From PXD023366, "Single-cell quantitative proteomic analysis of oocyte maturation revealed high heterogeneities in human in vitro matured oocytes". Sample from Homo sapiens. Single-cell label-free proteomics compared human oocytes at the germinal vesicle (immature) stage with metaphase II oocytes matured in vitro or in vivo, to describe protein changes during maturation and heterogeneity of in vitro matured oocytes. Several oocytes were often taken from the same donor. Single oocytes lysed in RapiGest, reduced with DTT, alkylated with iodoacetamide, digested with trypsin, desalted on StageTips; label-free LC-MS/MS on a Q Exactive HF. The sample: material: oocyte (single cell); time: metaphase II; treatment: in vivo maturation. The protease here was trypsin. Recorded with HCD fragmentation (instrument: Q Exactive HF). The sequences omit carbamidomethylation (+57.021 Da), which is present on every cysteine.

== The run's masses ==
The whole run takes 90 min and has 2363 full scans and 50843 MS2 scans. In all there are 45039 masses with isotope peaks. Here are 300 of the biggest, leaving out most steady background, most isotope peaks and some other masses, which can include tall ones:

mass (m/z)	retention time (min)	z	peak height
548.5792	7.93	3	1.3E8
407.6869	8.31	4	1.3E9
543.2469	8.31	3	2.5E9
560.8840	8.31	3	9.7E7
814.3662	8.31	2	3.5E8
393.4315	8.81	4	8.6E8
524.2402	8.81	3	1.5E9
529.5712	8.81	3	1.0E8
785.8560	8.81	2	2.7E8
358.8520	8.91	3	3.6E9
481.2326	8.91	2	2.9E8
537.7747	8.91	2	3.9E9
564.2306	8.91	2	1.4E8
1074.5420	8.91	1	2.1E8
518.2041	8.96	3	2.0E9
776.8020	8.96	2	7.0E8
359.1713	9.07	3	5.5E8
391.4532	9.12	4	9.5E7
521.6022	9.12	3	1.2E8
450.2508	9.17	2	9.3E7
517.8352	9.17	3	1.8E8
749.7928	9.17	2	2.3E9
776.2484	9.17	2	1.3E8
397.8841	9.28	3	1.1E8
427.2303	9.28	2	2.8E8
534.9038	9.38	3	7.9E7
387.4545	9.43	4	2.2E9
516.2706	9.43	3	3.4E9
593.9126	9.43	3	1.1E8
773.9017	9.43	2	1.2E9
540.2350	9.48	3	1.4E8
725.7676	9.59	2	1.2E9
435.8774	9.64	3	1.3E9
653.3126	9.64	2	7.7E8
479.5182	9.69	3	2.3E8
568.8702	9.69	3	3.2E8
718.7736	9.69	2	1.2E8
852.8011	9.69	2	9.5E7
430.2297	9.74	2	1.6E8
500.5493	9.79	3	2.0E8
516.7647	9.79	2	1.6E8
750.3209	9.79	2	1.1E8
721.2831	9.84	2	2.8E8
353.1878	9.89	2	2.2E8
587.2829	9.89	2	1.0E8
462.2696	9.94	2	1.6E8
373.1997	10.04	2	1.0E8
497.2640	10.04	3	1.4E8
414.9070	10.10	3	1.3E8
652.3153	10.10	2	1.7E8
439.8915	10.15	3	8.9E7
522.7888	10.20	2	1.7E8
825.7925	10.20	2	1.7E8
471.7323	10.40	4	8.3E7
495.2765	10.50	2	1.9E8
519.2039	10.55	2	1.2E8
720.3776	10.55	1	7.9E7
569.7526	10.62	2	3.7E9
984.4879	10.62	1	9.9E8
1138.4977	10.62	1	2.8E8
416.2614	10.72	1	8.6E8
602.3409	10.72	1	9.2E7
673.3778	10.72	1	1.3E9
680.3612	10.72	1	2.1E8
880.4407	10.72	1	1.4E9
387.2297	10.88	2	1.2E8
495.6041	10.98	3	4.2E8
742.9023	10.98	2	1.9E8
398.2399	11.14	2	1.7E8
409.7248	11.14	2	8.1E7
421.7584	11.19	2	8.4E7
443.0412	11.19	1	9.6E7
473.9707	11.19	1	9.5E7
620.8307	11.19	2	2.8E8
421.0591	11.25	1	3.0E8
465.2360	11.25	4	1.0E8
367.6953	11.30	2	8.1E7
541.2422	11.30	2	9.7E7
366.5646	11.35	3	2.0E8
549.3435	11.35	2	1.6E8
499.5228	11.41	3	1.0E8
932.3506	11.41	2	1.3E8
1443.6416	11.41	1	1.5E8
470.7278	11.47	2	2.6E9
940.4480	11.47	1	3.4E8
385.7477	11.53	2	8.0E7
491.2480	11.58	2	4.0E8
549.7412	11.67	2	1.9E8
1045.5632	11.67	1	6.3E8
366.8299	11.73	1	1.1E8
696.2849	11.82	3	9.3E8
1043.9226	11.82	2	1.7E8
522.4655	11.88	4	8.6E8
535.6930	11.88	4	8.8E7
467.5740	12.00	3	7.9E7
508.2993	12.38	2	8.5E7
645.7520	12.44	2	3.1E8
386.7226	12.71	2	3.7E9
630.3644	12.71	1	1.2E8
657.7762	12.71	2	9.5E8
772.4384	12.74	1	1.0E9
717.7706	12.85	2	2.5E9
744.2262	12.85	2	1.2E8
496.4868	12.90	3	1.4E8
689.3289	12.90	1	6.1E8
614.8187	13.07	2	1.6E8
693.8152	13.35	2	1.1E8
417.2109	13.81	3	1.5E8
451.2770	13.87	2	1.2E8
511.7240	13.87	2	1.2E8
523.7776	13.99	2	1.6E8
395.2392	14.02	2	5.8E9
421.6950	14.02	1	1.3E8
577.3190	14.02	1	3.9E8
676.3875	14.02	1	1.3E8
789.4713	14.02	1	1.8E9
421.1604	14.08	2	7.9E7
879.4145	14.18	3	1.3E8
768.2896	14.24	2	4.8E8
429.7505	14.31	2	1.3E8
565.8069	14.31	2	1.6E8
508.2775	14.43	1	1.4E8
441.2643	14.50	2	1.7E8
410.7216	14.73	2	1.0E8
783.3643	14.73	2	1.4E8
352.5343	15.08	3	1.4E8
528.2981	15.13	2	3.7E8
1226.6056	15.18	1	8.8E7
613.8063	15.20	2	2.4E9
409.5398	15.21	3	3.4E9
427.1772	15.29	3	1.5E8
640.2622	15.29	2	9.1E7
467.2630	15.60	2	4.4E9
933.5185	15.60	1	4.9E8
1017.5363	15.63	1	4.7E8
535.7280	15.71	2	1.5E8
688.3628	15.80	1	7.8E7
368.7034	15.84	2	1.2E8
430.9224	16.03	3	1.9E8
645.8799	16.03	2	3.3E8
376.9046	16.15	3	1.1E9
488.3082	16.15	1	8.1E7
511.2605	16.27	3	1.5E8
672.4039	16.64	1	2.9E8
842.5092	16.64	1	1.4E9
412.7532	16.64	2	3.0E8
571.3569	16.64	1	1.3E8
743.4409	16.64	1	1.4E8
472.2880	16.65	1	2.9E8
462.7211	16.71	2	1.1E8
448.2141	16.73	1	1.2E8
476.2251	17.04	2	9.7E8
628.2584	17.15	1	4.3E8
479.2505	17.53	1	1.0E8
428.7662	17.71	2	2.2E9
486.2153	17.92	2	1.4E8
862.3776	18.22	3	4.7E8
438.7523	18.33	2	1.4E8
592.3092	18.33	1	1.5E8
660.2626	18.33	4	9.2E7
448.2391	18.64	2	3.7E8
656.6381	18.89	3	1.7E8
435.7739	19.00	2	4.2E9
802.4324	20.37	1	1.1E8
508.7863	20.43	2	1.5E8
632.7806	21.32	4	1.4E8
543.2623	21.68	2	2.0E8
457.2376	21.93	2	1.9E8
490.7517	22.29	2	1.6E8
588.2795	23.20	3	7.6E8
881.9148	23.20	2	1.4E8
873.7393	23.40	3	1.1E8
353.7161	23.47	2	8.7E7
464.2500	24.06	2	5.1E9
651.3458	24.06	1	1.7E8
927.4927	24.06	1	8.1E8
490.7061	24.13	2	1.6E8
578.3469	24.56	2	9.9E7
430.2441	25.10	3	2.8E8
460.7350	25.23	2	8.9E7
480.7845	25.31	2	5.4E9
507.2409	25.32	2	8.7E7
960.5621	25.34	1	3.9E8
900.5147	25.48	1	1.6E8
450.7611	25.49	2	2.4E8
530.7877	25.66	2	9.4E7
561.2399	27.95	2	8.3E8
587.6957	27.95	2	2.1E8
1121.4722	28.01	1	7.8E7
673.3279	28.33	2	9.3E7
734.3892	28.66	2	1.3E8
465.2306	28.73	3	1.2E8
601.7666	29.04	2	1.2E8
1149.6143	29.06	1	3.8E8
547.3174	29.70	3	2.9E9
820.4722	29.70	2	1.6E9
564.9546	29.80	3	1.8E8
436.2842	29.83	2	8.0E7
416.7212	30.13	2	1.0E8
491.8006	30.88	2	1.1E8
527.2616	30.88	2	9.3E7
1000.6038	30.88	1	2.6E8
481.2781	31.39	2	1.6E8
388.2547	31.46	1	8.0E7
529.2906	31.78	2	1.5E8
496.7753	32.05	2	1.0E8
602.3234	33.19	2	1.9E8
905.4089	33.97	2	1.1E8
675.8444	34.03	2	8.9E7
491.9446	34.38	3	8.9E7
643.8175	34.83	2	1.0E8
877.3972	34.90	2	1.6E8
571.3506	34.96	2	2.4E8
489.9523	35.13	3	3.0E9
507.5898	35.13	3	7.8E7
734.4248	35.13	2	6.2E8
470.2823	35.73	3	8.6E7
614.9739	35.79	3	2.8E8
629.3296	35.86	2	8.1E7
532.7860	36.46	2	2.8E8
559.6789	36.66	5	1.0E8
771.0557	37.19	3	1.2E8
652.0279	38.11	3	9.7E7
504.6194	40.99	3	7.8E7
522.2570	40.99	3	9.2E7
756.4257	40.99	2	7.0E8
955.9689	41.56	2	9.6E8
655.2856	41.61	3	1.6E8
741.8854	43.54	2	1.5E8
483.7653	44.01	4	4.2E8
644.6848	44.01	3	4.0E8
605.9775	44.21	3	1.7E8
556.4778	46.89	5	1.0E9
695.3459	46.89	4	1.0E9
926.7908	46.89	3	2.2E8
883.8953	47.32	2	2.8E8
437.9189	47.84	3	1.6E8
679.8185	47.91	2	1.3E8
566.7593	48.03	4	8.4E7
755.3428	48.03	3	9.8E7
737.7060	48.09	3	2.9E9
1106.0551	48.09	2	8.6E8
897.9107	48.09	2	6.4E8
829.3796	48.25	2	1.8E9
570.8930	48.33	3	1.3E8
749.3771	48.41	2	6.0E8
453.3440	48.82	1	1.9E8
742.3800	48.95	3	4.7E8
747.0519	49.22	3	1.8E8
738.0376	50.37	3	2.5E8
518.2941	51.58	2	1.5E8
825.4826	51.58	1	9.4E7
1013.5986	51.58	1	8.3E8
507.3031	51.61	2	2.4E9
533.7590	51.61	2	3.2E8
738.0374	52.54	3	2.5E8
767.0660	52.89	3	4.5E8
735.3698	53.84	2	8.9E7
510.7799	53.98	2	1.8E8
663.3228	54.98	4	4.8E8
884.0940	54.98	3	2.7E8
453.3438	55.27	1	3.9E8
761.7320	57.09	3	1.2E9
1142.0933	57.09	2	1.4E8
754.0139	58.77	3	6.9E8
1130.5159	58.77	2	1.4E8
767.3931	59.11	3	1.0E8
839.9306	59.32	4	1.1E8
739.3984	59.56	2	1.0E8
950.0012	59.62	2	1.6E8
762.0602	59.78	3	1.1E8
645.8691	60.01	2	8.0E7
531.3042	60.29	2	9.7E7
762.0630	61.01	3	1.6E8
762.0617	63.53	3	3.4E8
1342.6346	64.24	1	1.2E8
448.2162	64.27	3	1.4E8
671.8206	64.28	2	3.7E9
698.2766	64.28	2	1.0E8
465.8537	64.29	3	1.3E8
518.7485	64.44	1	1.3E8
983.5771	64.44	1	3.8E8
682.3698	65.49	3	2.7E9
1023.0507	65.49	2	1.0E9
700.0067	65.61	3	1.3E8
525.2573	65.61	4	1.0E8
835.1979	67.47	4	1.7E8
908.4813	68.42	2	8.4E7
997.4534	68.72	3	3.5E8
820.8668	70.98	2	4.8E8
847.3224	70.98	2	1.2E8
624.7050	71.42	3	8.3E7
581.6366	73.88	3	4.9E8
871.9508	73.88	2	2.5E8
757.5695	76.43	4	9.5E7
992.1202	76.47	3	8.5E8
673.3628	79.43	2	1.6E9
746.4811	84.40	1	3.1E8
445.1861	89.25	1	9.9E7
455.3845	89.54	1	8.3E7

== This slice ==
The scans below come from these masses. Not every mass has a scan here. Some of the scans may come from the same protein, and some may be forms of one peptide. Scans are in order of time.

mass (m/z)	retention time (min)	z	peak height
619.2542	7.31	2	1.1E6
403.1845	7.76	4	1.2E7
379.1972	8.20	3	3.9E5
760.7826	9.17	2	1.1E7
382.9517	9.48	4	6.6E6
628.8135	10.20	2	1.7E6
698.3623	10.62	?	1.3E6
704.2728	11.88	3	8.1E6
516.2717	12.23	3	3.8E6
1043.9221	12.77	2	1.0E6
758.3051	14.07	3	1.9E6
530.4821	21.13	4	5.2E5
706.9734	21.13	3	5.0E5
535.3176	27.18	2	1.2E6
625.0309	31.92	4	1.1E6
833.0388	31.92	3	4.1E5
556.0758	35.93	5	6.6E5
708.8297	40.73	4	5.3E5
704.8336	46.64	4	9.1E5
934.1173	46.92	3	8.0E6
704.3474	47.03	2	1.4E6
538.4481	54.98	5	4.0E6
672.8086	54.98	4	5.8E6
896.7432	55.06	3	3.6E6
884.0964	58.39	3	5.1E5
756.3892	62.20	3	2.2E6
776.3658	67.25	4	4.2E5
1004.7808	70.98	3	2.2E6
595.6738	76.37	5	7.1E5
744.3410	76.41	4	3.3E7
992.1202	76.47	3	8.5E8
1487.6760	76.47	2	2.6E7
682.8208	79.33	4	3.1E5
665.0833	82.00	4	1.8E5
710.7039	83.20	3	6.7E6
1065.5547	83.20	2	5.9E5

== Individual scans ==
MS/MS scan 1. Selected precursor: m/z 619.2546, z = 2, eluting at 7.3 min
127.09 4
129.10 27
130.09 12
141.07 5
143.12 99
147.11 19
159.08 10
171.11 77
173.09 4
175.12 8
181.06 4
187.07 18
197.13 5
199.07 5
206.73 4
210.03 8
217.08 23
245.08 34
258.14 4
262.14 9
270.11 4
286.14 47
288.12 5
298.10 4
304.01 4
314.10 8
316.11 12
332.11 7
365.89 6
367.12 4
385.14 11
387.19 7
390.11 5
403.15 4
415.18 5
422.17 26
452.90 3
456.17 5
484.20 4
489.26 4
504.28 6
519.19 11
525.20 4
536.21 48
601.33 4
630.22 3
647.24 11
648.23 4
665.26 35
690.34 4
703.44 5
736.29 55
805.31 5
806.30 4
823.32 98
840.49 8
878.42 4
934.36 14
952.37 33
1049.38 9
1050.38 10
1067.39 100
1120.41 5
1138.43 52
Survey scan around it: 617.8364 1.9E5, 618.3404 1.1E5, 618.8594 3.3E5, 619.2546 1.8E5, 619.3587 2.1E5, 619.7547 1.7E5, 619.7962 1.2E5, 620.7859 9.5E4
Identified fragments:
129.10	y1-18
130.09	y1-17
141.07	int(SA-18)
143.12	a2
147.11	y1
159.08	int(SA)
171.11	b2
187.07	int(AD)
199.07	int(ES-18)
217.08	int(ES)
245.08	int(DE)
258.14	a3
262.14	y2
270.11	int(ESA-18)
286.14	b3
288.12	int(ESA)
298.10	int(ADE-18)
314.10	int(DES-18)
316.11	int(ADE)
332.11	int(DES)
387.19	a4
390.11	int(NCD)
403.15	int(ADES)
415.18	b4
422.17	y3
484.20	b5-18
519.19	y4-17
525.20	y9-18^2+
536.21	y4
647.24	y5-18
648.23	y5-17
665.26	y5
736.29	y6
805.31	y7-18
806.30	y7-17
823.32	y7
934.36	y8-18
952.37	y8
1049.38	y9-18
1050.38	y9-18 isotope
1067.39	y9
1120.41	y10-18
1138.43	y10
ID: VADESAENCDK [confident, 99%]

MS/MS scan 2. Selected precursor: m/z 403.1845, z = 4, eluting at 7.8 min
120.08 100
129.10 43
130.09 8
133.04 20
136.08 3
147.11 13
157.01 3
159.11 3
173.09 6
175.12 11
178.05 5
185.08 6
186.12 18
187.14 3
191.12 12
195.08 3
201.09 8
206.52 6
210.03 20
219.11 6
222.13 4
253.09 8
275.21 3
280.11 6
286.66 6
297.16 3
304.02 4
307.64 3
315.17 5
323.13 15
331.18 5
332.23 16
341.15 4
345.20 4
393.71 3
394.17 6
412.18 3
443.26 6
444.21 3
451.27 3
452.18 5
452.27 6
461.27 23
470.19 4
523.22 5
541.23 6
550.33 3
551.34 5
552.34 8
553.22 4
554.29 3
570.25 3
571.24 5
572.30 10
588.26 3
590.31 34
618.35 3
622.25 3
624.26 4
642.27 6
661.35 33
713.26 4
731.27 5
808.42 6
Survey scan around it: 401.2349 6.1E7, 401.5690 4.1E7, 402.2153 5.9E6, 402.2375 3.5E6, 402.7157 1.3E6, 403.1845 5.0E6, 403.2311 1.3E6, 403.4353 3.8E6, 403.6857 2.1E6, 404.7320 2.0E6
Identified fragments:
120.08	imm. F
129.10	y1-18
130.09	y1-17
133.04	imm. C(cam)
147.11	y1
173.09	int(AE-28)
186.12	int(GK)
191.12	int(FA-28)
201.09	int(AE)
219.11	int(FA)
222.13	y4-18^2+
275.21	y2
286.66	y5-18^2+
297.16	int(EGK-18)
315.17	int(EGK)
331.18	y6^2+
332.23	y3
341.15	int(D[-18.0106]DK)
394.17	b4-18
412.18	b4
443.26	y4-18
444.21	int(EEGK)
461.27	y4
470.19	int(D[-18.0106]DKE)
523.22	b5-18
541.23	b5
572.30	y5-18
590.31	y5
624.26	b6-18
642.27	b6
661.35	y6
808.42	y7
ID: AD[-18.0106]DKETCFAEEGKK [unlikely, 35%]; else ADD[-18.0106]KETCFAEEGKK [unlikely, 35%]; else ADDKE[-18.0106]TCFAEEGKK [unlikely, 10%]; else something unlisted [unlikely, 20%]
The doubt is over which residue is modified.

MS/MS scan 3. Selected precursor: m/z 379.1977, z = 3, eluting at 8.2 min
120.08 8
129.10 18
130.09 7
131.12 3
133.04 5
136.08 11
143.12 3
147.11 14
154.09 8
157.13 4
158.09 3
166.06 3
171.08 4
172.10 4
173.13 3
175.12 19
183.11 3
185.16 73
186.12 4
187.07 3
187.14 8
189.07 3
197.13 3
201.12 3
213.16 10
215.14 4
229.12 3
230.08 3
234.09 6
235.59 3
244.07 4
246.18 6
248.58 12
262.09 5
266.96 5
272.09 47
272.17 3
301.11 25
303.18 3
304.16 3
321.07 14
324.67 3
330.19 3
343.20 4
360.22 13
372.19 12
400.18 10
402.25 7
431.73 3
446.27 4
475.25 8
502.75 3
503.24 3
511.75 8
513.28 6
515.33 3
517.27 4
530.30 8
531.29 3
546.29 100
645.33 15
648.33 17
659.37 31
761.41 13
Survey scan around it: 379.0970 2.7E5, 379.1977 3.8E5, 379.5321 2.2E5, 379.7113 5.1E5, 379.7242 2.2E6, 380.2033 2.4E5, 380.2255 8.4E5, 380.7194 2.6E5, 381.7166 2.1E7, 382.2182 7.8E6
Identified fragments:
133.04	imm. C(cam)
158.09	y1-17
175.12	y1
304.16	y2
324.67	y5^2+
431.73	y7^2+
502.75	y8-18^2+
503.24	y8-17^2+
511.75	y8^2+
648.33	y5
761.41	y6
ID: ICTLSEKER [probable, 90%]

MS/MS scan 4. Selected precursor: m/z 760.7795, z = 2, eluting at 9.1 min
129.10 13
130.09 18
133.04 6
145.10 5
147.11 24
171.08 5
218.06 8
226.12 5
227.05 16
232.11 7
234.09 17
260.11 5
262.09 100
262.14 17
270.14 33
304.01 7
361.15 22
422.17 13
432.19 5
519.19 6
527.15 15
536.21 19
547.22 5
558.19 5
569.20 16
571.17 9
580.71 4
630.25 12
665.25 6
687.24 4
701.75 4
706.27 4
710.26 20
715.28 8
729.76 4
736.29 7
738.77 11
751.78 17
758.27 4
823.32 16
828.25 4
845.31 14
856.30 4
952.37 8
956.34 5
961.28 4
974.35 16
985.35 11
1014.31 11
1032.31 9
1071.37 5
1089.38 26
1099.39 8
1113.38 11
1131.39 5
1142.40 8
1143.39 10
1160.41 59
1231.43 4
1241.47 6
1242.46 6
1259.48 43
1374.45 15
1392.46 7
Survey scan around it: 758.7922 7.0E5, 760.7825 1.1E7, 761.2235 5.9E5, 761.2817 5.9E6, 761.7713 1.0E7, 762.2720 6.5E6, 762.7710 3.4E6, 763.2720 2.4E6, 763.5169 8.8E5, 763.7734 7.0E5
Against scan 1, this peptide measures about 283.05 Da heavier. Shared peaks include that scan's y1, y2, y3, y4, y5, y6, y7 and y8. Shifted by that mass: that scan's b3 to 569.20 (b5 here).
Identified fragments:
129.10	y1-18
130.09	y1-17
133.04	imm. C(cam)
147.11	y1
232.11	int(CV-28)
234.09	a2
260.11	int(CV)
262.09	b2
262.14	y2
361.15	b3
422.17	y3
432.19	b4
519.19	y4-17
536.21	y4
569.20	b5
580.71	y10^2+
630.25	y11^2+
665.25	y5
701.75	y12-17^2+
710.26	y12^2+
736.29	y6
751.78	precursor-18^2+
823.32	y7
856.30	b8
952.37	y8
985.35	b9
1071.37	y9-18
1089.38	y9
1099.39	b10
1142.40	y10-18
1143.39	y10-17
1160.41	y10
1241.47	y11-18
1242.46	y11-17
1259.48	y11
1374.45	b12
ID: TCVADESAENCDK, carrying a sodium ion in place of a proton (+21.982 Da) at an undetermined site [probable, 90%]

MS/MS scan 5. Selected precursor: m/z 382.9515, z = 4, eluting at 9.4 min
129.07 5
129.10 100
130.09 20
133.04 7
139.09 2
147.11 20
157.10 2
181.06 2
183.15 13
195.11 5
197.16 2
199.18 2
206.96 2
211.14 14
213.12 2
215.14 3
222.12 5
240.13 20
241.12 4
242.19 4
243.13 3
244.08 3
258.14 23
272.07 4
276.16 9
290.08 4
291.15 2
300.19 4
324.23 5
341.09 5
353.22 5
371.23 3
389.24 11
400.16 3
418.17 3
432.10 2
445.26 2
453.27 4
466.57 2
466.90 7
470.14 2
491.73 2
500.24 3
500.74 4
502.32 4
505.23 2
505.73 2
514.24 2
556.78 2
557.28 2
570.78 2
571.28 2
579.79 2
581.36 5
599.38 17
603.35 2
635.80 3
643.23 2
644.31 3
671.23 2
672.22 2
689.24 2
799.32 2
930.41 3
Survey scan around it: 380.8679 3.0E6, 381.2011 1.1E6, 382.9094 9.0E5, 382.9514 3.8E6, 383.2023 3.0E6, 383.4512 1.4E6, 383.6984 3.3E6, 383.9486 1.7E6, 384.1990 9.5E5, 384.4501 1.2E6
Identified fragments:
129.10	y1-18
130.09	y1-17
133.04	imm. C(cam)
147.11	y1
242.19	b2
258.14	y2-18
276.16	y2
300.19	y5^2+
324.23	int(PLL)
353.22	b3-18
371.23	b3
389.24	y3
400.16	int(CE[-18.0106]K)
418.17	int(KEC)
432.10	int(CCE[-18.0106])
453.27	int(PLLE)
502.32	y4
505.23	b8-18^2+
505.73	b8-17^2+
514.24	b8^2+
570.78	b9^2+
571.28	y9-17^2+
579.79	y9^2+
581.36	y5-18
599.38	y5
635.80	y10-17^2+
644.31	y10^2+
930.41	b7
ID: LKECCE[-18.0106]KPLLEK [likely, 80%]; else LKE[-18.0106]CCEKPLLEK [unlikely, 5%]
The doubt is over which residue is modified.

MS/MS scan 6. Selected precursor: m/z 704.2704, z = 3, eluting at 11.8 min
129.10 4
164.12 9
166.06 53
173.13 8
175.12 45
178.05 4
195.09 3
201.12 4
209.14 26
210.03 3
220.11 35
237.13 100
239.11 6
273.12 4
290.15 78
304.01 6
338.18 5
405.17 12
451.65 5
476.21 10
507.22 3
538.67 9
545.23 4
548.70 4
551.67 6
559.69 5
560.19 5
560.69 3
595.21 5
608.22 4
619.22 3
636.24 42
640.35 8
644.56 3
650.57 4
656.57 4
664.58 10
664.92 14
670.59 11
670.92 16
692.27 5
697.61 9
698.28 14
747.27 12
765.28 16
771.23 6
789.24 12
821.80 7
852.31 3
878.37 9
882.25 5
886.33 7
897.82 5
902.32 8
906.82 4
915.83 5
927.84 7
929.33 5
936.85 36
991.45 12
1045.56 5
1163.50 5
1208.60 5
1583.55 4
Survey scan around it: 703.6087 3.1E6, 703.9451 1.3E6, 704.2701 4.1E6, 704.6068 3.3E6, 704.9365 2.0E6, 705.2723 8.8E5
Identified fragments: none made
ID: not identified

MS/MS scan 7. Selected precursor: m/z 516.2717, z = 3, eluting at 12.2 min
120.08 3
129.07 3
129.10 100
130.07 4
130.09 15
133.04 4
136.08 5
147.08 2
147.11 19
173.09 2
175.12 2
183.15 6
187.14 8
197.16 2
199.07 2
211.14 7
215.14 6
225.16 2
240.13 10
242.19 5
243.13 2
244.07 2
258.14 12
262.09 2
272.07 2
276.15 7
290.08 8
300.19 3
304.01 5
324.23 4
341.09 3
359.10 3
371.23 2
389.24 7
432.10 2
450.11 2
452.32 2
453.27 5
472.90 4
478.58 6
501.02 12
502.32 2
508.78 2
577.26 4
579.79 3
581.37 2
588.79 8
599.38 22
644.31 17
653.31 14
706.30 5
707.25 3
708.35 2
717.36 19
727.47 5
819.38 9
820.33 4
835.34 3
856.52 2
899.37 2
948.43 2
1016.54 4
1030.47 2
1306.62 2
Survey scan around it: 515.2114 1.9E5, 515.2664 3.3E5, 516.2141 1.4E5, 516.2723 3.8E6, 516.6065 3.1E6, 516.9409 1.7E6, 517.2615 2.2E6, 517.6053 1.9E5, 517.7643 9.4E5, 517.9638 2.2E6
Identified fragments:
129.10	y1-18
130.09	y1-17
133.04	imm. C(cam)
147.11	y1
183.15	int(PL-28)
211.14	int(PL)
215.14	int(LE-28)
225.16	b2-17
242.19	b2
243.13	int(LE)
258.14	y2-18
262.09	int(EC-28)
272.07	int(EC-18)
276.15	y2
290.08	int(EC)
300.19	y5^2+
324.23	int(PLL)
371.23	b3
389.24	y3
432.10	int(ECC-18)
450.11	int(ECC)
452.32	int(KPLL)
453.27	int(PLLE)
478.58	y11^3+
502.32	y4
508.78	y8^2+
579.79	b9^2+
581.37	y5-18
588.79	y9^2+
599.38	y5
644.31	y10-18^2+
653.31	y10^2+
708.35	y11-18^2+
717.36	y11^2+
727.47	y6
820.33	b6
856.52	y7
948.43	b7
1016.54	y8
ID: LKECCEKPLLEK [confident, 99%]

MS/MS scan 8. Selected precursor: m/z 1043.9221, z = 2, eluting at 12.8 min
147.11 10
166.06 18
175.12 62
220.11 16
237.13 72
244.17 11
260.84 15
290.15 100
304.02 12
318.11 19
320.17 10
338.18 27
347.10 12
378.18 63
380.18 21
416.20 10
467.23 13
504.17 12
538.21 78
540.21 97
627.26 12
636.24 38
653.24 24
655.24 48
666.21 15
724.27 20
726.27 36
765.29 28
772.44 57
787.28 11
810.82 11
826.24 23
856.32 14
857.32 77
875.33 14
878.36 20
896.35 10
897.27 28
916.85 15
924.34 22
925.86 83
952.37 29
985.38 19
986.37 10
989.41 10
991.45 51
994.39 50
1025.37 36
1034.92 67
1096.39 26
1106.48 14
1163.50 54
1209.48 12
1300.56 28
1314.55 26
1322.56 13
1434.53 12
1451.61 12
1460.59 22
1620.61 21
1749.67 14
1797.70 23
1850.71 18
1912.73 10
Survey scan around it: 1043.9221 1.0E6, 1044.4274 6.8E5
Identified fragments:
175.12	y1
237.13	b2
290.15	y2
320.17	b3-18
338.18	b3
347.10	int(CAD)
467.23	b4
627.26	b5
636.24	y5
765.29	y6
787.28	b6
810.82	y13^2+
875.33	y14^2+
878.36	y7
896.35	a7
916.85	y15-18^2+
924.34	b7
925.86	y15^2+
985.38	y16-18^2+
991.45	y8
994.39	y16^2+
1034.92	precursor-18^2+
1096.39	b9
1106.48	y9
1163.50	y10
1209.48	b10
1300.56	y11
1322.56	b11
1451.61	b12
1460.59	y12
1620.61	y13
1749.67	y14
1797.70	b15
1850.71	y15
1912.73	b16
ID: VHTECCHGDLLECADDR [confident, 99%]

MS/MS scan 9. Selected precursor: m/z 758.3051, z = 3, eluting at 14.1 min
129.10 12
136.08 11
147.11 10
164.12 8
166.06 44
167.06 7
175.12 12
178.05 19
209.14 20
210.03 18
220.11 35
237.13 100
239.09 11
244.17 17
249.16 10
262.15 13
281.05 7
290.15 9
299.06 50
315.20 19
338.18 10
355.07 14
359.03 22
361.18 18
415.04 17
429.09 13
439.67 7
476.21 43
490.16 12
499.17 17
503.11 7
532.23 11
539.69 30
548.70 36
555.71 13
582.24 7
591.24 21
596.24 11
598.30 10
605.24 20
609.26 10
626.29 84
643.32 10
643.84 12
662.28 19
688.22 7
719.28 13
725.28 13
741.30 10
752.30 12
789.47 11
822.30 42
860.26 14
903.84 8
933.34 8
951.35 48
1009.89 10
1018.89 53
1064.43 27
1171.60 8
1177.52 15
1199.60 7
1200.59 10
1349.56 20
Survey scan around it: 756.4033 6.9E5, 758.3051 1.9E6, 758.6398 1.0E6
Relative to scan 8, the neutral mass is about 186.06 Da heavier. Recurring here: scan 8's b2 and b3. Shifted by that mass: scan 8's y1 to 361.18 (y3 here), y2 to 476.21 (y4 here), y5 to 822.30 (y7 here), y6 to 951.35 (y8 here), y7 to 1064.43 (y9 here).
Identified fragments:
209.14	a2
237.13	b2
338.18	b3
361.18	y3
476.21	y4
539.69	b9-18^2+
548.70	b9^2+
591.24	y5
596.24	b10-18^2+
605.24	b10^2+
662.28	y6
725.28	y18^3+
752.30	precursor-18^3+
822.30	y7
903.84	y15^2+
933.34	y8-18
951.35	y8
1009.89	y17-18^2+
1018.89	y17^2+
1064.43	y9
1177.52	y10
1349.56	y12
ID: VHTECCHGDLLECADDRAD [confident, 99%]

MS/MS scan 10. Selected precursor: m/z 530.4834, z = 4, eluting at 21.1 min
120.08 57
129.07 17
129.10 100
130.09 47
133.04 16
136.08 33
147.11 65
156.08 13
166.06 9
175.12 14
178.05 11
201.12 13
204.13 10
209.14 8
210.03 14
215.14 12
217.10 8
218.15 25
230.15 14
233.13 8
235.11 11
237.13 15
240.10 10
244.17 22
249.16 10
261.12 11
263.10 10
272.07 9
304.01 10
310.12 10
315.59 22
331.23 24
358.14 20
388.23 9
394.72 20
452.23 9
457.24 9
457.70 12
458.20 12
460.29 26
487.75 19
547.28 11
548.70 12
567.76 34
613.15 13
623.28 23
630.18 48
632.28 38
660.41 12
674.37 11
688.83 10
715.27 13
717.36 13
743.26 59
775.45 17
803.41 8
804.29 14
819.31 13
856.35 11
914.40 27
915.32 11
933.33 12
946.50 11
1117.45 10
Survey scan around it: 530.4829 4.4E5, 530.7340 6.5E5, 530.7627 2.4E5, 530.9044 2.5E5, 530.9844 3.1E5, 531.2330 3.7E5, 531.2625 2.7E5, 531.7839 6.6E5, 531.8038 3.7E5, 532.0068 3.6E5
Identified fragments:
129.10	y1-18
130.09	y1-17
133.04	a1
147.11	y1
201.12	y2-17
218.15	y2
310.12	int(HGD)
315.59	b5^2+
331.23	y3
394.72	y7^2+
452.23	y8^2+
458.20	int(ADDR)
487.75	y9^2+
567.76	y10^2+
623.28	y11-18^2+
630.18	b5
632.28	y11^2+
688.83	y12^2+
715.27	a6
743.26	b6
856.35	b7
ID: CCHGDLLECADDRADLAK [confident, 99%]

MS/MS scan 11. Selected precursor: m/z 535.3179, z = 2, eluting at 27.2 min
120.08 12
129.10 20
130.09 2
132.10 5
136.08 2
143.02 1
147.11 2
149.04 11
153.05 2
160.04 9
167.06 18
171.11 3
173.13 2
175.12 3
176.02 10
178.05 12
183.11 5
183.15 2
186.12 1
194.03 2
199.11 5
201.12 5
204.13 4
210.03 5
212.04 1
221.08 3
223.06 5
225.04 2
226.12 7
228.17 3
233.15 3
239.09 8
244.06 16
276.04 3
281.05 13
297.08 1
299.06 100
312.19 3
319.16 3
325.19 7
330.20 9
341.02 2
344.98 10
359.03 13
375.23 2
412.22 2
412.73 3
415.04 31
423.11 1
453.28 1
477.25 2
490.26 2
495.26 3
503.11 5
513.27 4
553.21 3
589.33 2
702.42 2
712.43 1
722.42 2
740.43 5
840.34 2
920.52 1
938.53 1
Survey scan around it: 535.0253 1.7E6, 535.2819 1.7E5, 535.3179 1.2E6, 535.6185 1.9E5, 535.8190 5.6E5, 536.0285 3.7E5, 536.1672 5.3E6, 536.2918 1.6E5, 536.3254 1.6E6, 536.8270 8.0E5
Identified fragments:
132.10	y1
228.17	b2
233.15	y2
312.19	y3-18
330.20	y3
453.28	b4
712.43	a7
722.42	b7-18
740.43	b7
920.52	b9-18
938.53	b9
ID: KVPQVSTPTL [probable, 85%]; else something unlisted [unlikely, 15%]

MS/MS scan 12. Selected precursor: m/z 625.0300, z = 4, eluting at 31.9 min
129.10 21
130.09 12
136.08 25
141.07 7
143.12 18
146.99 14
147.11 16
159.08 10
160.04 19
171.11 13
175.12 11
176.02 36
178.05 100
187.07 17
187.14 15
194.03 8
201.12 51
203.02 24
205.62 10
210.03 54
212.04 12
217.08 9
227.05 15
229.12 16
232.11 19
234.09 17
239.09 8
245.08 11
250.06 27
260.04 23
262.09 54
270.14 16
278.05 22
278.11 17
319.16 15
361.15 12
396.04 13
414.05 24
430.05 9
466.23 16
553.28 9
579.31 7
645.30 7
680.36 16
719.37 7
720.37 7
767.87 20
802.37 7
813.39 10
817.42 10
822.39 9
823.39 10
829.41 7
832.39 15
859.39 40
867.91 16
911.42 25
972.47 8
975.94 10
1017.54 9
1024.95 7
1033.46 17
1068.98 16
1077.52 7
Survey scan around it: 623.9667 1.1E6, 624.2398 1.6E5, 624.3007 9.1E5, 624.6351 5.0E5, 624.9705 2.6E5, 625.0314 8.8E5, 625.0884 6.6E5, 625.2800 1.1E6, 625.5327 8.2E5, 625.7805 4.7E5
Compared with scan 4, the neutral mass is about 976.55 Da heavier. Recurring here: scan 4's b2, b3 and y1. Shifted by that mass, divided by the ion's charge: scan 4's y10^2+ to 1068.98 (y19^2+ here).
Identified fragments:
129.10	y1-18
130.09	y1-17
147.11	y1
234.09	a2
262.09	b2
319.16	y3
361.15	b3
466.23	y4
579.31	y5
680.36	y6
767.87	y13^2+
817.42	y7
823.39	y14-18^2+
832.39	y14^2+
859.39	y15-17^2+
867.91	y15^2+
911.42	y16^2+
975.94	y17^2+
1017.54	y9
1024.95	y18-17^2+
1033.46	y18^2+
1068.98	y19^2+
ID: TCVADESAENCDKSLHTLFGDK [confident, 99%]

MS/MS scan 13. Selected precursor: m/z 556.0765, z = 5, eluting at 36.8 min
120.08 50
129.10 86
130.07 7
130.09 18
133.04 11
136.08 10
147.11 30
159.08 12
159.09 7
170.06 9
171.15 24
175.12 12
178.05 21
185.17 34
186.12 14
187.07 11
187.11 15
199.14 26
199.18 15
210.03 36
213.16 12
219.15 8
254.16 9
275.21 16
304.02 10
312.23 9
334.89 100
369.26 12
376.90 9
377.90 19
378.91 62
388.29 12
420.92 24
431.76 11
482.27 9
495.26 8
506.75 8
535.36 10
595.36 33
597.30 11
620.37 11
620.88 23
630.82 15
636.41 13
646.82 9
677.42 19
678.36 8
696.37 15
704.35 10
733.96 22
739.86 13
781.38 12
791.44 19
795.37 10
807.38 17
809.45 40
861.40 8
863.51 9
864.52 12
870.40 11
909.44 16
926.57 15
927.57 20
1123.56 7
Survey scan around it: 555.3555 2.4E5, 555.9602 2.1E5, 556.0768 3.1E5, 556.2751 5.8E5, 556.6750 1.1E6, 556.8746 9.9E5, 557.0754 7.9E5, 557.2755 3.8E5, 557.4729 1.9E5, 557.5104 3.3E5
Identified fragments:
120.08	imm. F
129.10	y1-18
130.09	y1-17
133.04	imm. C(cam)
147.11	y1
185.17	a2
213.16	b2
275.21	y2
369.26	b3
388.29	y3
482.27	int(VRPE)
535.36	y4
595.36	b5
630.82	y10^2+
636.41	y5
704.35	y11^2+
739.86	y12^2+
781.38	y13^2+
791.44	b7-18
809.45	b7
861.40	y14^2+
1123.56	y9
ID: LVRPEVDVM[+15.9949]CT[-18.0106]AFHDNEETFLKK [probable, 90%]

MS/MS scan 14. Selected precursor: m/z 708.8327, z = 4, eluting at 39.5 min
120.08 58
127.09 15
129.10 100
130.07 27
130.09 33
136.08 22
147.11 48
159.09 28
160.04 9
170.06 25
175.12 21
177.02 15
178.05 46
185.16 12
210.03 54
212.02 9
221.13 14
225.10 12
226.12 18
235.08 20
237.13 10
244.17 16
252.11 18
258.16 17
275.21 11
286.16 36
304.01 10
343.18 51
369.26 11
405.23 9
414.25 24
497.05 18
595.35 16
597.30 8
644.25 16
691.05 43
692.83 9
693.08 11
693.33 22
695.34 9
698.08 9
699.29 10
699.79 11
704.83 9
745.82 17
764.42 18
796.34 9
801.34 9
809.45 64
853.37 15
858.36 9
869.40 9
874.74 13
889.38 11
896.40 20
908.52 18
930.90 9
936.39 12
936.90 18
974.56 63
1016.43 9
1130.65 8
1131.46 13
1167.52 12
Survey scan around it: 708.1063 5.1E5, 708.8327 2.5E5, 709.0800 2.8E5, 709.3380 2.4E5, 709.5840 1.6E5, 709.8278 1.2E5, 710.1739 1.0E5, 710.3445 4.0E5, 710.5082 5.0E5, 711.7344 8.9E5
Identified fragments:
120.08	imm. F
129.10	y1-18
130.09	y1-17
147.11	y1
185.16	a2
275.21	y2
369.26	b3
405.23	b7^2+
595.35	b5
692.83	precursor-64^4+
693.08	precursor-64^4+ isotope
693.33	precursor-64^4+ 2nd isotope
809.45	b7
853.37	b21^3+
889.38	y14^2+
908.52	b8
ID: LVRPEVDVM[+15.9949]CTAFHDNEETFLKK with a calcium ion in place of two protons (+37.947 Da) (unlocalised) [possible, 40%]; else something unlisted [possible, 60%]

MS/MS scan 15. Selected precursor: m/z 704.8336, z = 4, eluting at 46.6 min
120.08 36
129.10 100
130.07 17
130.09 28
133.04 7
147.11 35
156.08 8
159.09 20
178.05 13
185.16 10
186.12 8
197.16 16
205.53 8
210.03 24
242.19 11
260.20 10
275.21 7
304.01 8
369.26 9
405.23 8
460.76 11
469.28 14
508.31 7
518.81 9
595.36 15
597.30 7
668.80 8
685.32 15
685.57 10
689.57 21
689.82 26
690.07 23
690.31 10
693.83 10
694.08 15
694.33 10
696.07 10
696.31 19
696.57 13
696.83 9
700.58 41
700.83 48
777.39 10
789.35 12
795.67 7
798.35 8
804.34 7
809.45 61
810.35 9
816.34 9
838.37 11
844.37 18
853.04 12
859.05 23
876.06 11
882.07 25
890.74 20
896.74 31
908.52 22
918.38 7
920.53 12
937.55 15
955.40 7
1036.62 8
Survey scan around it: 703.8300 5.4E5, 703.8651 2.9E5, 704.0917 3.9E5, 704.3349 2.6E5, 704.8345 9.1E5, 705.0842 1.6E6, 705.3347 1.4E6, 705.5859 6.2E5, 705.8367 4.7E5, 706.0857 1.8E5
Identified fragments:
120.08	imm. F
129.10	y1-18
130.09	y1-17
133.04	imm. C(cam)
147.11	y1
185.16	a2
275.21	y2
369.26	b3
405.23	b7^2+
595.36	b5
700.58	precursor-17^4+
700.83	precursor-17^4+ isotope
809.45	b7
810.35	b20^3+
890.74	b22^3+
908.52	b8
ID: LVRPEVDVMCTAFHDNEETFLKK + a calcium ion in place of two protons (+37.947 Da) (site open) [possible, 40%]; else something unlisted [possible, 60%]

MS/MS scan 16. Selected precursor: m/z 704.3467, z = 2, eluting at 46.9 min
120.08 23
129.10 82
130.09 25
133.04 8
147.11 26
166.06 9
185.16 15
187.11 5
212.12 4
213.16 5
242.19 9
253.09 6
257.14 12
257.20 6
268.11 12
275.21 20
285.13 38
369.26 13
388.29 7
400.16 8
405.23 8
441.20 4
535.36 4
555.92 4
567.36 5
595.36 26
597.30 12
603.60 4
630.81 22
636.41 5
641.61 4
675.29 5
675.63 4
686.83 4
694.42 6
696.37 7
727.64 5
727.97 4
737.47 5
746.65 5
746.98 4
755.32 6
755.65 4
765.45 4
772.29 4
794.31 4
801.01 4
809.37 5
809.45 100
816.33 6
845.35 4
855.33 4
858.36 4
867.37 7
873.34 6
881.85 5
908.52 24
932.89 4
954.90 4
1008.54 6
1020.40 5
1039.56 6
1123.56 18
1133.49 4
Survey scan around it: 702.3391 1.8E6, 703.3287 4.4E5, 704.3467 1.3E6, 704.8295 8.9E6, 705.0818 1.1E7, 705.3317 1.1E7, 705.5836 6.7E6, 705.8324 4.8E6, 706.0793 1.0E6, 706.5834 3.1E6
Compared with scan 13, this peptide measures about 1368.67 Da lighter. The peaks in common include that scan's y1, y2, y3, y4, y5, y9 and y10^2+.
Identified fragments:
120.08	imm. F
129.10	y1-18
130.09	y1-17
147.11	y1
257.14	a2
257.20	y2-18
275.21	y2
285.13	b2
388.29	y3
400.16	b3
535.36	y4
630.81	y10^2+
636.41	y5
765.45	y6
772.29	b6
855.33	b7-18
873.34	b7
1008.54	y8
1020.40	b8
1123.56	y9
1133.49	b9
ID: FHDNEETFLKK [confident, 99%]

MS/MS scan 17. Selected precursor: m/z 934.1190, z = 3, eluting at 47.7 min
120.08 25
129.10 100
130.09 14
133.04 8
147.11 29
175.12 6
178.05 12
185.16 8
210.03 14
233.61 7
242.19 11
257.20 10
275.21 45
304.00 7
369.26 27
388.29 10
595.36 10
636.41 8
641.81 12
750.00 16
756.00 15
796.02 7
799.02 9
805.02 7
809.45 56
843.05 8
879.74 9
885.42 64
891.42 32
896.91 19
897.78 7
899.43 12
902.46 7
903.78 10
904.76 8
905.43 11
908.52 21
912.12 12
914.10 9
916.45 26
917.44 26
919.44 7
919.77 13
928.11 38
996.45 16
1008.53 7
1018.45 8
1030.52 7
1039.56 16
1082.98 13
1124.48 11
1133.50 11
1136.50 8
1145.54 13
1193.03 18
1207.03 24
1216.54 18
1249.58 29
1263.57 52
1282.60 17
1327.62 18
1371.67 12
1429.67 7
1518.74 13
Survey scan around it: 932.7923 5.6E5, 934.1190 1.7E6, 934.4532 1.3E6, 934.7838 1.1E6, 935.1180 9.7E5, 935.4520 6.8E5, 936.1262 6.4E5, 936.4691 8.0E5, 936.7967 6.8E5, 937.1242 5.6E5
Identified fragments: none made
ID: no confident match

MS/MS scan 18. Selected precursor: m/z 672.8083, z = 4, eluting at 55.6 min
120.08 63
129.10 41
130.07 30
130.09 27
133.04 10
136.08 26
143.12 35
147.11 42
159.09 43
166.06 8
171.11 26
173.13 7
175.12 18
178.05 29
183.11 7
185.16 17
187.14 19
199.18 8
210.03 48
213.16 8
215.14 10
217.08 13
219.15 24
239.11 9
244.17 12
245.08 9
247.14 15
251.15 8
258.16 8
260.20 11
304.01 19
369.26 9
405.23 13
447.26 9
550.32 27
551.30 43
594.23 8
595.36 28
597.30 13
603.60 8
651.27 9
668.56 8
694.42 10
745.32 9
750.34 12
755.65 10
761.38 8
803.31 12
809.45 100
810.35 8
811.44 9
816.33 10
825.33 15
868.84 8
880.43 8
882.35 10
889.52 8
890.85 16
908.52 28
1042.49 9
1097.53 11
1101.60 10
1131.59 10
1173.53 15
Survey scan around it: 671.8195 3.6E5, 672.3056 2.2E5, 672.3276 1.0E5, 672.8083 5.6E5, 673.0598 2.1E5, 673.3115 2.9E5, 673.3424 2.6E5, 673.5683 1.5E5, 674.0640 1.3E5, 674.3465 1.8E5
Compared with scan 13, this peptide measures about 88.14 Da lighter. Shared peaks include that scan's b2, b3, b5, b7 and y1.
Identified fragments:
120.08	imm. F
129.10	y1-18
130.09	y1-17
133.04	imm. C(cam)
147.11	y1
185.16	a2
213.16	b2
260.20	y2
369.26	b3
405.23	b7^2+
594.23	y14^3+
595.36	b5
603.60	b15^3+
668.56	precursor-17^4+
694.42	b6
745.32	y12^2+
809.45	b7
810.35	b20^3+
816.33	y13-18^2+
825.33	y13^2+
880.43	y7
882.35	y14-17^2+
890.85	y14^2+
908.52	b8
ID: LVRPEVDVMCTAFHDNEETFLK with a calcium ion in place of two protons (+37.947 Da); the site is not settled [probable, 90%]

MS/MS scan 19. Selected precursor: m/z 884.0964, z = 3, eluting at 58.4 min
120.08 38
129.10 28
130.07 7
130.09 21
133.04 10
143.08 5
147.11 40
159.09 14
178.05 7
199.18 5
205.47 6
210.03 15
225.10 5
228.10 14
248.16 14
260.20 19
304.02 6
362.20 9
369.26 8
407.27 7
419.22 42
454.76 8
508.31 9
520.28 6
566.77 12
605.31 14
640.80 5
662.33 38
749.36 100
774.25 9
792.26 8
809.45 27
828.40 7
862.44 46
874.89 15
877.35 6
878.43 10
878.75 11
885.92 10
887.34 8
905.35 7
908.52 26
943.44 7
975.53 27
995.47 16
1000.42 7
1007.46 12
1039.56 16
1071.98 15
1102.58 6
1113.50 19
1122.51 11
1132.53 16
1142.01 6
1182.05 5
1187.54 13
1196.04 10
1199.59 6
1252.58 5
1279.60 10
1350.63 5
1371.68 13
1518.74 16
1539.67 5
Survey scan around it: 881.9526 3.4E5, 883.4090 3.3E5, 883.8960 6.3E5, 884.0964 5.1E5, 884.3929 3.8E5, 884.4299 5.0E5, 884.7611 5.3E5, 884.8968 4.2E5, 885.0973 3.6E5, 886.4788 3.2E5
Compared with scan 18, the neutral mass is about 37.94 Da lighter. Recurring here: that scan's b3, b7, b8, y1 and y2.
Identified fragments:
120.08	imm. F
129.10	y1-18
130.09	y1-17
133.04	imm. C(cam)
147.11	y1
260.20	y2
369.26	b3
407.27	y3
454.76	b8^2+
508.31	y4
520.28	b9^2+
566.77	y9^2+
809.45	b7
828.40	b14^2+
885.92	b15^2+
908.52	b8
995.47	y8
1007.46	b17^2+
1039.56	b9
1071.98	b18^2+
1113.50	b19-18^2+
1122.51	b19^2+
1132.53	y9
1196.04	b20^2+
1199.59	b10
1252.58	b21^2+
1279.60	y10
1350.63	y11
1371.68	b12
1518.74	b13
ID: LVRPEVDVMCTAFHDNEETFLK [confident, 99%]

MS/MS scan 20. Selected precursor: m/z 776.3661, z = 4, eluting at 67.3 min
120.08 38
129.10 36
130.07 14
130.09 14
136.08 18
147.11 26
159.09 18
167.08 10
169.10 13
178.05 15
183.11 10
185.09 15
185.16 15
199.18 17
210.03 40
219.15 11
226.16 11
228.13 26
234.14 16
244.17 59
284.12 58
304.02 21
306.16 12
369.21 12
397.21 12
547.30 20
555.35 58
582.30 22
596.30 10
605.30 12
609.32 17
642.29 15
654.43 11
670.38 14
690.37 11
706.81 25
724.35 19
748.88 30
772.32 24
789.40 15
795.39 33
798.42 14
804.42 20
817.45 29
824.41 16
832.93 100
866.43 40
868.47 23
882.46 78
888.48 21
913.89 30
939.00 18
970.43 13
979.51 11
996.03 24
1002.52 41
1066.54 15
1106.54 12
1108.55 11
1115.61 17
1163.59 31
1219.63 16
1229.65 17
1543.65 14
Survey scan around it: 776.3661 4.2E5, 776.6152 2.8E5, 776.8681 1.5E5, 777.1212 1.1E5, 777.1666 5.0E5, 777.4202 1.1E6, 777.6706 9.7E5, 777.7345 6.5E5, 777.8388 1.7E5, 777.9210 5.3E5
Identified fragments:
120.08	imm. F
129.10	y1-18
130.09	y1-17
147.11	y1
234.14	y2
284.12	int(PAD)
369.21	int(PSLA)
397.21	int(PADL)
582.30	y11^2+
609.32	y5
642.29	b11^2+
706.81	b12^2+
724.35	y6
772.32	b13^2+
795.39	y7
866.43	y8
913.89	b16^2+
970.43	b17^2+
979.51	y9
1066.54	y10
1163.59	y11
1543.65	b13
ID: KSHCIAEVENDEMPADLPSLAADFVESK [probable, 90%]

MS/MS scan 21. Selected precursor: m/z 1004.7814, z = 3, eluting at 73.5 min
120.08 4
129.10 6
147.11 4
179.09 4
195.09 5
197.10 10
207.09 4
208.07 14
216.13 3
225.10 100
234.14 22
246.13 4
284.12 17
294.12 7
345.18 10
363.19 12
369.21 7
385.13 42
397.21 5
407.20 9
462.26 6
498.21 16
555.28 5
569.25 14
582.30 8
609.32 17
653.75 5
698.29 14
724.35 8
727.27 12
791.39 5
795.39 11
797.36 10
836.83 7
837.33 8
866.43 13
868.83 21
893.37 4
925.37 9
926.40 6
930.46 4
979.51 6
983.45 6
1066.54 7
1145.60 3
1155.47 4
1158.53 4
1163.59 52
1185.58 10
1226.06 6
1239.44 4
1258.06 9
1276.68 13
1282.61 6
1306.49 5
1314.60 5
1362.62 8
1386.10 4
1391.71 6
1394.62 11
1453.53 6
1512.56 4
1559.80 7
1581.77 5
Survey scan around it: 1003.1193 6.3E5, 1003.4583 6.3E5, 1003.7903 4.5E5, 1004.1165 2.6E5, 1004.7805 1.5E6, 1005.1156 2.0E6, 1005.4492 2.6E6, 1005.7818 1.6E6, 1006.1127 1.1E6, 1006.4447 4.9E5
Compared with scan 20, this peptide measures about 90.11 Da lighter. The peaks in common include that scan's y5, y6, y7, y8, y9, y10, y11 and y11^2+. Moved by the same mass, divided by the ion's charge: that scan's b13 to 1453.53 (b12 here), b13^2+ to 727.27 (b12^2+ here), b16^2+ to 868.83 (b15^2+ here), b17^2+ to 925.37 (b16^2+ here).
Identified fragments:
120.08	imm. F
129.10	y1-18
147.11	y1
197.10	a2
207.09	b2-18
216.13	y2-18
225.10	b2
234.14	y2
284.12	int(PAD)
345.18	y3-18
363.19	y3
369.21	int(PSLA)
385.13	b3
397.21	int(PADL)
462.26	y4
498.21	b4
555.28	int(PSLAAD)
569.25	b5
582.30	y11^2+
609.32	y5
653.75	b11^2+
698.29	b6
724.35	y6
727.27	b12^2+
795.39	y7
797.36	b7
866.43	y8
868.83	b15^2+
925.37	b16^2+
926.40	b8
979.51	y9
983.45	precursor-64^3+
1066.54	y10
1155.47	b10
1163.59	y11
1226.06	y23-64^2+
1258.06	y23^2+
1276.68	y12
1282.61	y24-64^2+
1306.49	b11
1314.60	y24^2+
1362.62	y25-64^2+
1386.10	y25-17^2+
1391.71	y13
1394.62	y25^2+
1453.53	b12
1559.80	y15
ID: SHCIAEVENDEM[+15.9949]PADLPSLAADFVESK, carrying a sodium ion in place of a proton (+21.982 Da) at an undetermined site [probable, 90%]

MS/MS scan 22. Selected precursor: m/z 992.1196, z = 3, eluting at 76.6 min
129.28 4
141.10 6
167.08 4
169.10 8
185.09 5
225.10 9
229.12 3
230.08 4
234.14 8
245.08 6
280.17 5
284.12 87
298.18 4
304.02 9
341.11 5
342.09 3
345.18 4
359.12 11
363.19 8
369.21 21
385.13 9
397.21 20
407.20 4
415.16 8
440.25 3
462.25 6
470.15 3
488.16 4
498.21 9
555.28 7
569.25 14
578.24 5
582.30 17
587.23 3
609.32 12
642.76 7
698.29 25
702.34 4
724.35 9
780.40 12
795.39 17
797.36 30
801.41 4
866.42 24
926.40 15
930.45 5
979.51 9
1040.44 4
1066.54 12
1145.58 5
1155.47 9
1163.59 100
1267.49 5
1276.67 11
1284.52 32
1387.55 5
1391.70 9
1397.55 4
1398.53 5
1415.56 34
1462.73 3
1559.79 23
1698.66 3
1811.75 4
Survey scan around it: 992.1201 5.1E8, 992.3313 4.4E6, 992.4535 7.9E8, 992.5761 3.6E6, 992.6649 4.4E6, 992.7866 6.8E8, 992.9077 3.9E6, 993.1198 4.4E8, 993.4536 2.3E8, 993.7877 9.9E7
Relative to scan 20, the neutral mass is about 128.10 Da lighter. Shared peaks include scan 20's y5, y6, y7, y8, y9, y10, y11 and y11^2+. Moved by the same mass, divided by the ion's charge: scan 20's b11^2+ to 578.24 (b10^2+ here), b12^2+ to 642.76 (b11^2+ here), b13 to 1415.56 (b12 here).
Identified fragments:
141.10	int(PA-28)
167.08	int(PS-18)
169.10	int(PA)
185.09	int(PS)
225.10	b2
229.12	int(EV)
230.08	int(ND)
234.14	y2
245.08	int(DE)
280.17	int(LPS-18)
284.12	int(PAD)
298.18	int(LPS)
341.11	int(END-18)
345.18	y3-18
359.12	int(END)
363.19	y3
369.21	int(PSLA)
385.13	b3
397.21	int(PADL)
415.16	int(MPAD)
440.25	int(PSLAA)
462.25	y4
488.16	int(ENDE)
498.21	b4
555.28	int(PSLAAD)
569.25	b5
578.24	b10^2+
582.30	y11^2+
609.32	y5
642.76	b11^2+
698.29	b6
724.35	y6
780.40	y15^2+
795.39	y7
797.36	b7
866.42	y8
926.40	b8
979.51	y9
1040.44	b9
1066.54	y10
1145.58	y11-18
1155.47	b10
1163.59	y11
1267.49	b11-17
1276.67	y12
1284.52	b11
1387.55	a12
1391.70	y13
1397.55	b12-18
1398.53	b12-17
1415.56	b12
1462.73	y14
1559.79	y15
1698.66	b15
1811.75	b16
ID: SHCIAEVENDEMPADLPSLAADFVESK [confident, 99%]

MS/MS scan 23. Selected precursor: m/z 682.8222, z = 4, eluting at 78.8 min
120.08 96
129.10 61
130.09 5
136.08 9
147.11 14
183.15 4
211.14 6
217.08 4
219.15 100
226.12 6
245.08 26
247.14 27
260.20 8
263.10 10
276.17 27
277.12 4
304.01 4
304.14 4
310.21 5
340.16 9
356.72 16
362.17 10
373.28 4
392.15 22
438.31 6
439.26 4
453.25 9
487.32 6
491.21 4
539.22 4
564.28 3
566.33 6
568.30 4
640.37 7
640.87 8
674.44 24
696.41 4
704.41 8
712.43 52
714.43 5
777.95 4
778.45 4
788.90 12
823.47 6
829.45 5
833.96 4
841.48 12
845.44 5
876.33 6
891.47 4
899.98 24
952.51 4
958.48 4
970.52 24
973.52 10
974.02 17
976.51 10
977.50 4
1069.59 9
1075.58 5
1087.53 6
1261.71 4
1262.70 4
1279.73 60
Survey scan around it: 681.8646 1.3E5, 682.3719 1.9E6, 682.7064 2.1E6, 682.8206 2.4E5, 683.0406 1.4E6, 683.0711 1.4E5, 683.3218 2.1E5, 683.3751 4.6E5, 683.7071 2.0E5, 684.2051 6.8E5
Identified fragments: none made
ID: unidentified

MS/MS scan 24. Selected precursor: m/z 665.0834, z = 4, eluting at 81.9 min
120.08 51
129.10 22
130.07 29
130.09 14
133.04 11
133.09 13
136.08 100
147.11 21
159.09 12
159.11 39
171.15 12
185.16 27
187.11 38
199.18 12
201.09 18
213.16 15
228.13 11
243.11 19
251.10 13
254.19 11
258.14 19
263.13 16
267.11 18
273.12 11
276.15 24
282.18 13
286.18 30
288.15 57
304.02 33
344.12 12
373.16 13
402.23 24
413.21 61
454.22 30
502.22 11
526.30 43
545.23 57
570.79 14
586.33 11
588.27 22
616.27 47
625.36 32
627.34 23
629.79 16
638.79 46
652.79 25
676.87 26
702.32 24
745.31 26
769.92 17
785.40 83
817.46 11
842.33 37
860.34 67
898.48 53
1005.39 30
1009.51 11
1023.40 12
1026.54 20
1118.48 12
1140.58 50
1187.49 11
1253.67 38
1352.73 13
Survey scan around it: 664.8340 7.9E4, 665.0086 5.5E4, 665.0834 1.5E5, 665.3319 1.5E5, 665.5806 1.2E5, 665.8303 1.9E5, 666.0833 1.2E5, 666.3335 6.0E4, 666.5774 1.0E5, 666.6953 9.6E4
Identified fragments: none made
ID: unidentified

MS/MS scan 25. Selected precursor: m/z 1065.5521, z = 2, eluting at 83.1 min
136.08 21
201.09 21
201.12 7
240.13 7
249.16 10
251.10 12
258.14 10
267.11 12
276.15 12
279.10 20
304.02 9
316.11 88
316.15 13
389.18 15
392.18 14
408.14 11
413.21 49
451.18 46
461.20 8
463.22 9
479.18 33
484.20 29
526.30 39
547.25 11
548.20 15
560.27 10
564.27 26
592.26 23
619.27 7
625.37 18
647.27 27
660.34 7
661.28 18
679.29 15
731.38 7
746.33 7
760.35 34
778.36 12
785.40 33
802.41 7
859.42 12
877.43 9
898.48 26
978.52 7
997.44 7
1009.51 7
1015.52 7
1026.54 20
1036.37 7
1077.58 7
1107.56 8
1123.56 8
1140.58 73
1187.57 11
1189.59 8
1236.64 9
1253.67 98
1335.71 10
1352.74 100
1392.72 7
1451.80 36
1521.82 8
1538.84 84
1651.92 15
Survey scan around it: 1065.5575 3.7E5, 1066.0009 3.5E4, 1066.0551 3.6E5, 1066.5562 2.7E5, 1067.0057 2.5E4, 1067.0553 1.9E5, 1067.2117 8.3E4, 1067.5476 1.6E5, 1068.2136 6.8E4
Identified fragments:
136.08	imm. Y
201.09	b2
201.12	int(LS)
251.10	int(DY-28)
258.14	y2-18
267.11	int(HE)
276.15	y2
279.10	int(DY)
316.11	b3
392.18	int(DYL)
408.14	int(EDY)
413.21	y3
451.18	a4
479.18	b4
526.30	y4
564.27	a5
592.26	b5
625.37	y5
661.28	b6-18
679.29	b6
760.35	b7-18
778.36	b7
785.40	y6
859.42	b8-18
877.43	b8
898.48	y7
1009.51	y8-17
1026.54	y8
1123.56	y9-17
1140.58	y9
1236.64	y10-17
1253.67	y10
1335.71	y11-17
1352.74	y11
1451.80	y12
1521.82	y13-17
1538.84	y13
1651.92	y14
ID: AEDYLSVVLNQLCVLHEK [confident, 99%]

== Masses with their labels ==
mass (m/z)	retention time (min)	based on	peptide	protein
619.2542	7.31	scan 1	VADESAENCDK	ALB
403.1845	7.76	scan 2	AD[-18.0106]DKETCFAEEGKK (site uncertain)	ALB
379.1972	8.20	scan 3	ICTLSEKER	ALB
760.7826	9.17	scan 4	TCVADESAENCDK with a sodium ion in place of a proton (+21.982 Da); the site is not settled	ALB
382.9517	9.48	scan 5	LKECCE[-18.0106]KPLLEK (site uncertain)	ALB
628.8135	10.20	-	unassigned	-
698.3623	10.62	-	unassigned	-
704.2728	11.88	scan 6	unassigned	-
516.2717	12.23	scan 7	LKECCEKPLLEK	ALB
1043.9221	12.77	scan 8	VHTECCHGDLLECADDR	ALB
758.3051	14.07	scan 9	VHTECCHGDLLECADDRAD	ALB
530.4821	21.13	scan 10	CCHGDLLECADDRADLAK	ALB
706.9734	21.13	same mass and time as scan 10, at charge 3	CCHGDLLECADDRADLAK	ALB
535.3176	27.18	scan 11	KVPQVSTPTL	ALB
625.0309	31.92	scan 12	TCVADESAENCDKSLHTLFGDK	ALB
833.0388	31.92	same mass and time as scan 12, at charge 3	TCVADESAENCDKSLHTLFGDK	ALB
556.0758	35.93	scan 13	LVRPEVDVM[+15.9949]CT[-18.0106]AFHDNEETFLKK	ALB
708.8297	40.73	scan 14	LVRPEVDVM[+15.9949]CTAFHDNEETFLKK with a calcium ion in place of two protons (+37.947 Da) (unlocalised) (only a guess)	ALB, if the peptide is right
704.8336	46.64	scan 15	LVRPEVDVMCTAFHDNEETFLKK with a calcium ion in place of two protons (+37.947 Da); the site is not settled (only a guess)	ALB, if the peptide is right
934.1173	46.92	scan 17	unassigned	-
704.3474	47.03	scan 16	FHDNEETFLKK	ALB
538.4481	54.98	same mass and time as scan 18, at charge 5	LVRPEVDVMCTAFHDNEETFLK plus a calcium ion in place of two protons (+37.947 Da), site not determined	ALB
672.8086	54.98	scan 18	LVRPEVDVMCTAFHDNEETFLK plus a calcium ion in place of two protons (+37.947 Da), site not determined	ALB
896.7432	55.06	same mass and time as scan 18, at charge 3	LVRPEVDVMCTAFHDNEETFLK with a calcium ion in place of two protons (+37.947 Da) (unlocalised)	ALB
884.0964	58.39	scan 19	LVRPEVDVMCTAFHDNEETFLK	ALB
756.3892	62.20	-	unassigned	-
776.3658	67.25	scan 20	KSHCIAEVENDEMPADLPSLAADFVESK	ALB
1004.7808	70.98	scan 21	SHCIAEVENDEM[+15.9949]PADLPSLAADFVESK with a sodium ion in place of a proton (+21.982 Da) (unlocalised)	ALB
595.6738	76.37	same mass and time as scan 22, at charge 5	SHCIAEVENDEMPADLPSLAADFVESK	ALB
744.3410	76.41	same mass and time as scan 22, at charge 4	SHCIAEVENDEMPADLPSLAADFVESK	ALB
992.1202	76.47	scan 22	SHCIAEVENDEMPADLPSLAADFVESK	ALB
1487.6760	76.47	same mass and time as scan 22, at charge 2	SHCIAEVENDEMPADLPSLAADFVESK	ALB
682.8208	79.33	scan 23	unassigned	-
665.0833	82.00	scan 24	unassigned	-
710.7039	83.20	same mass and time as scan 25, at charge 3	AEDYLSVVLNQLCVLHEK	ALB
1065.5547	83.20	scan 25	AEDYLSVVLNQLCVLHEK	ALB

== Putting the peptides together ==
- Scans 1, 2, 3, 4, 5, 7, 8, 9, 10, 11, 12, 13, 16, 18, 19, 20, 21, 22 and 25: 16 peptides of Albumin (ALB, P02768). These scans cover residues 76-97, 139-161, 265-286, 299-337, 438-447, 473-490, 537-545 and 585-598 of its 609 residues. Scans 14 and 15 may belong here too.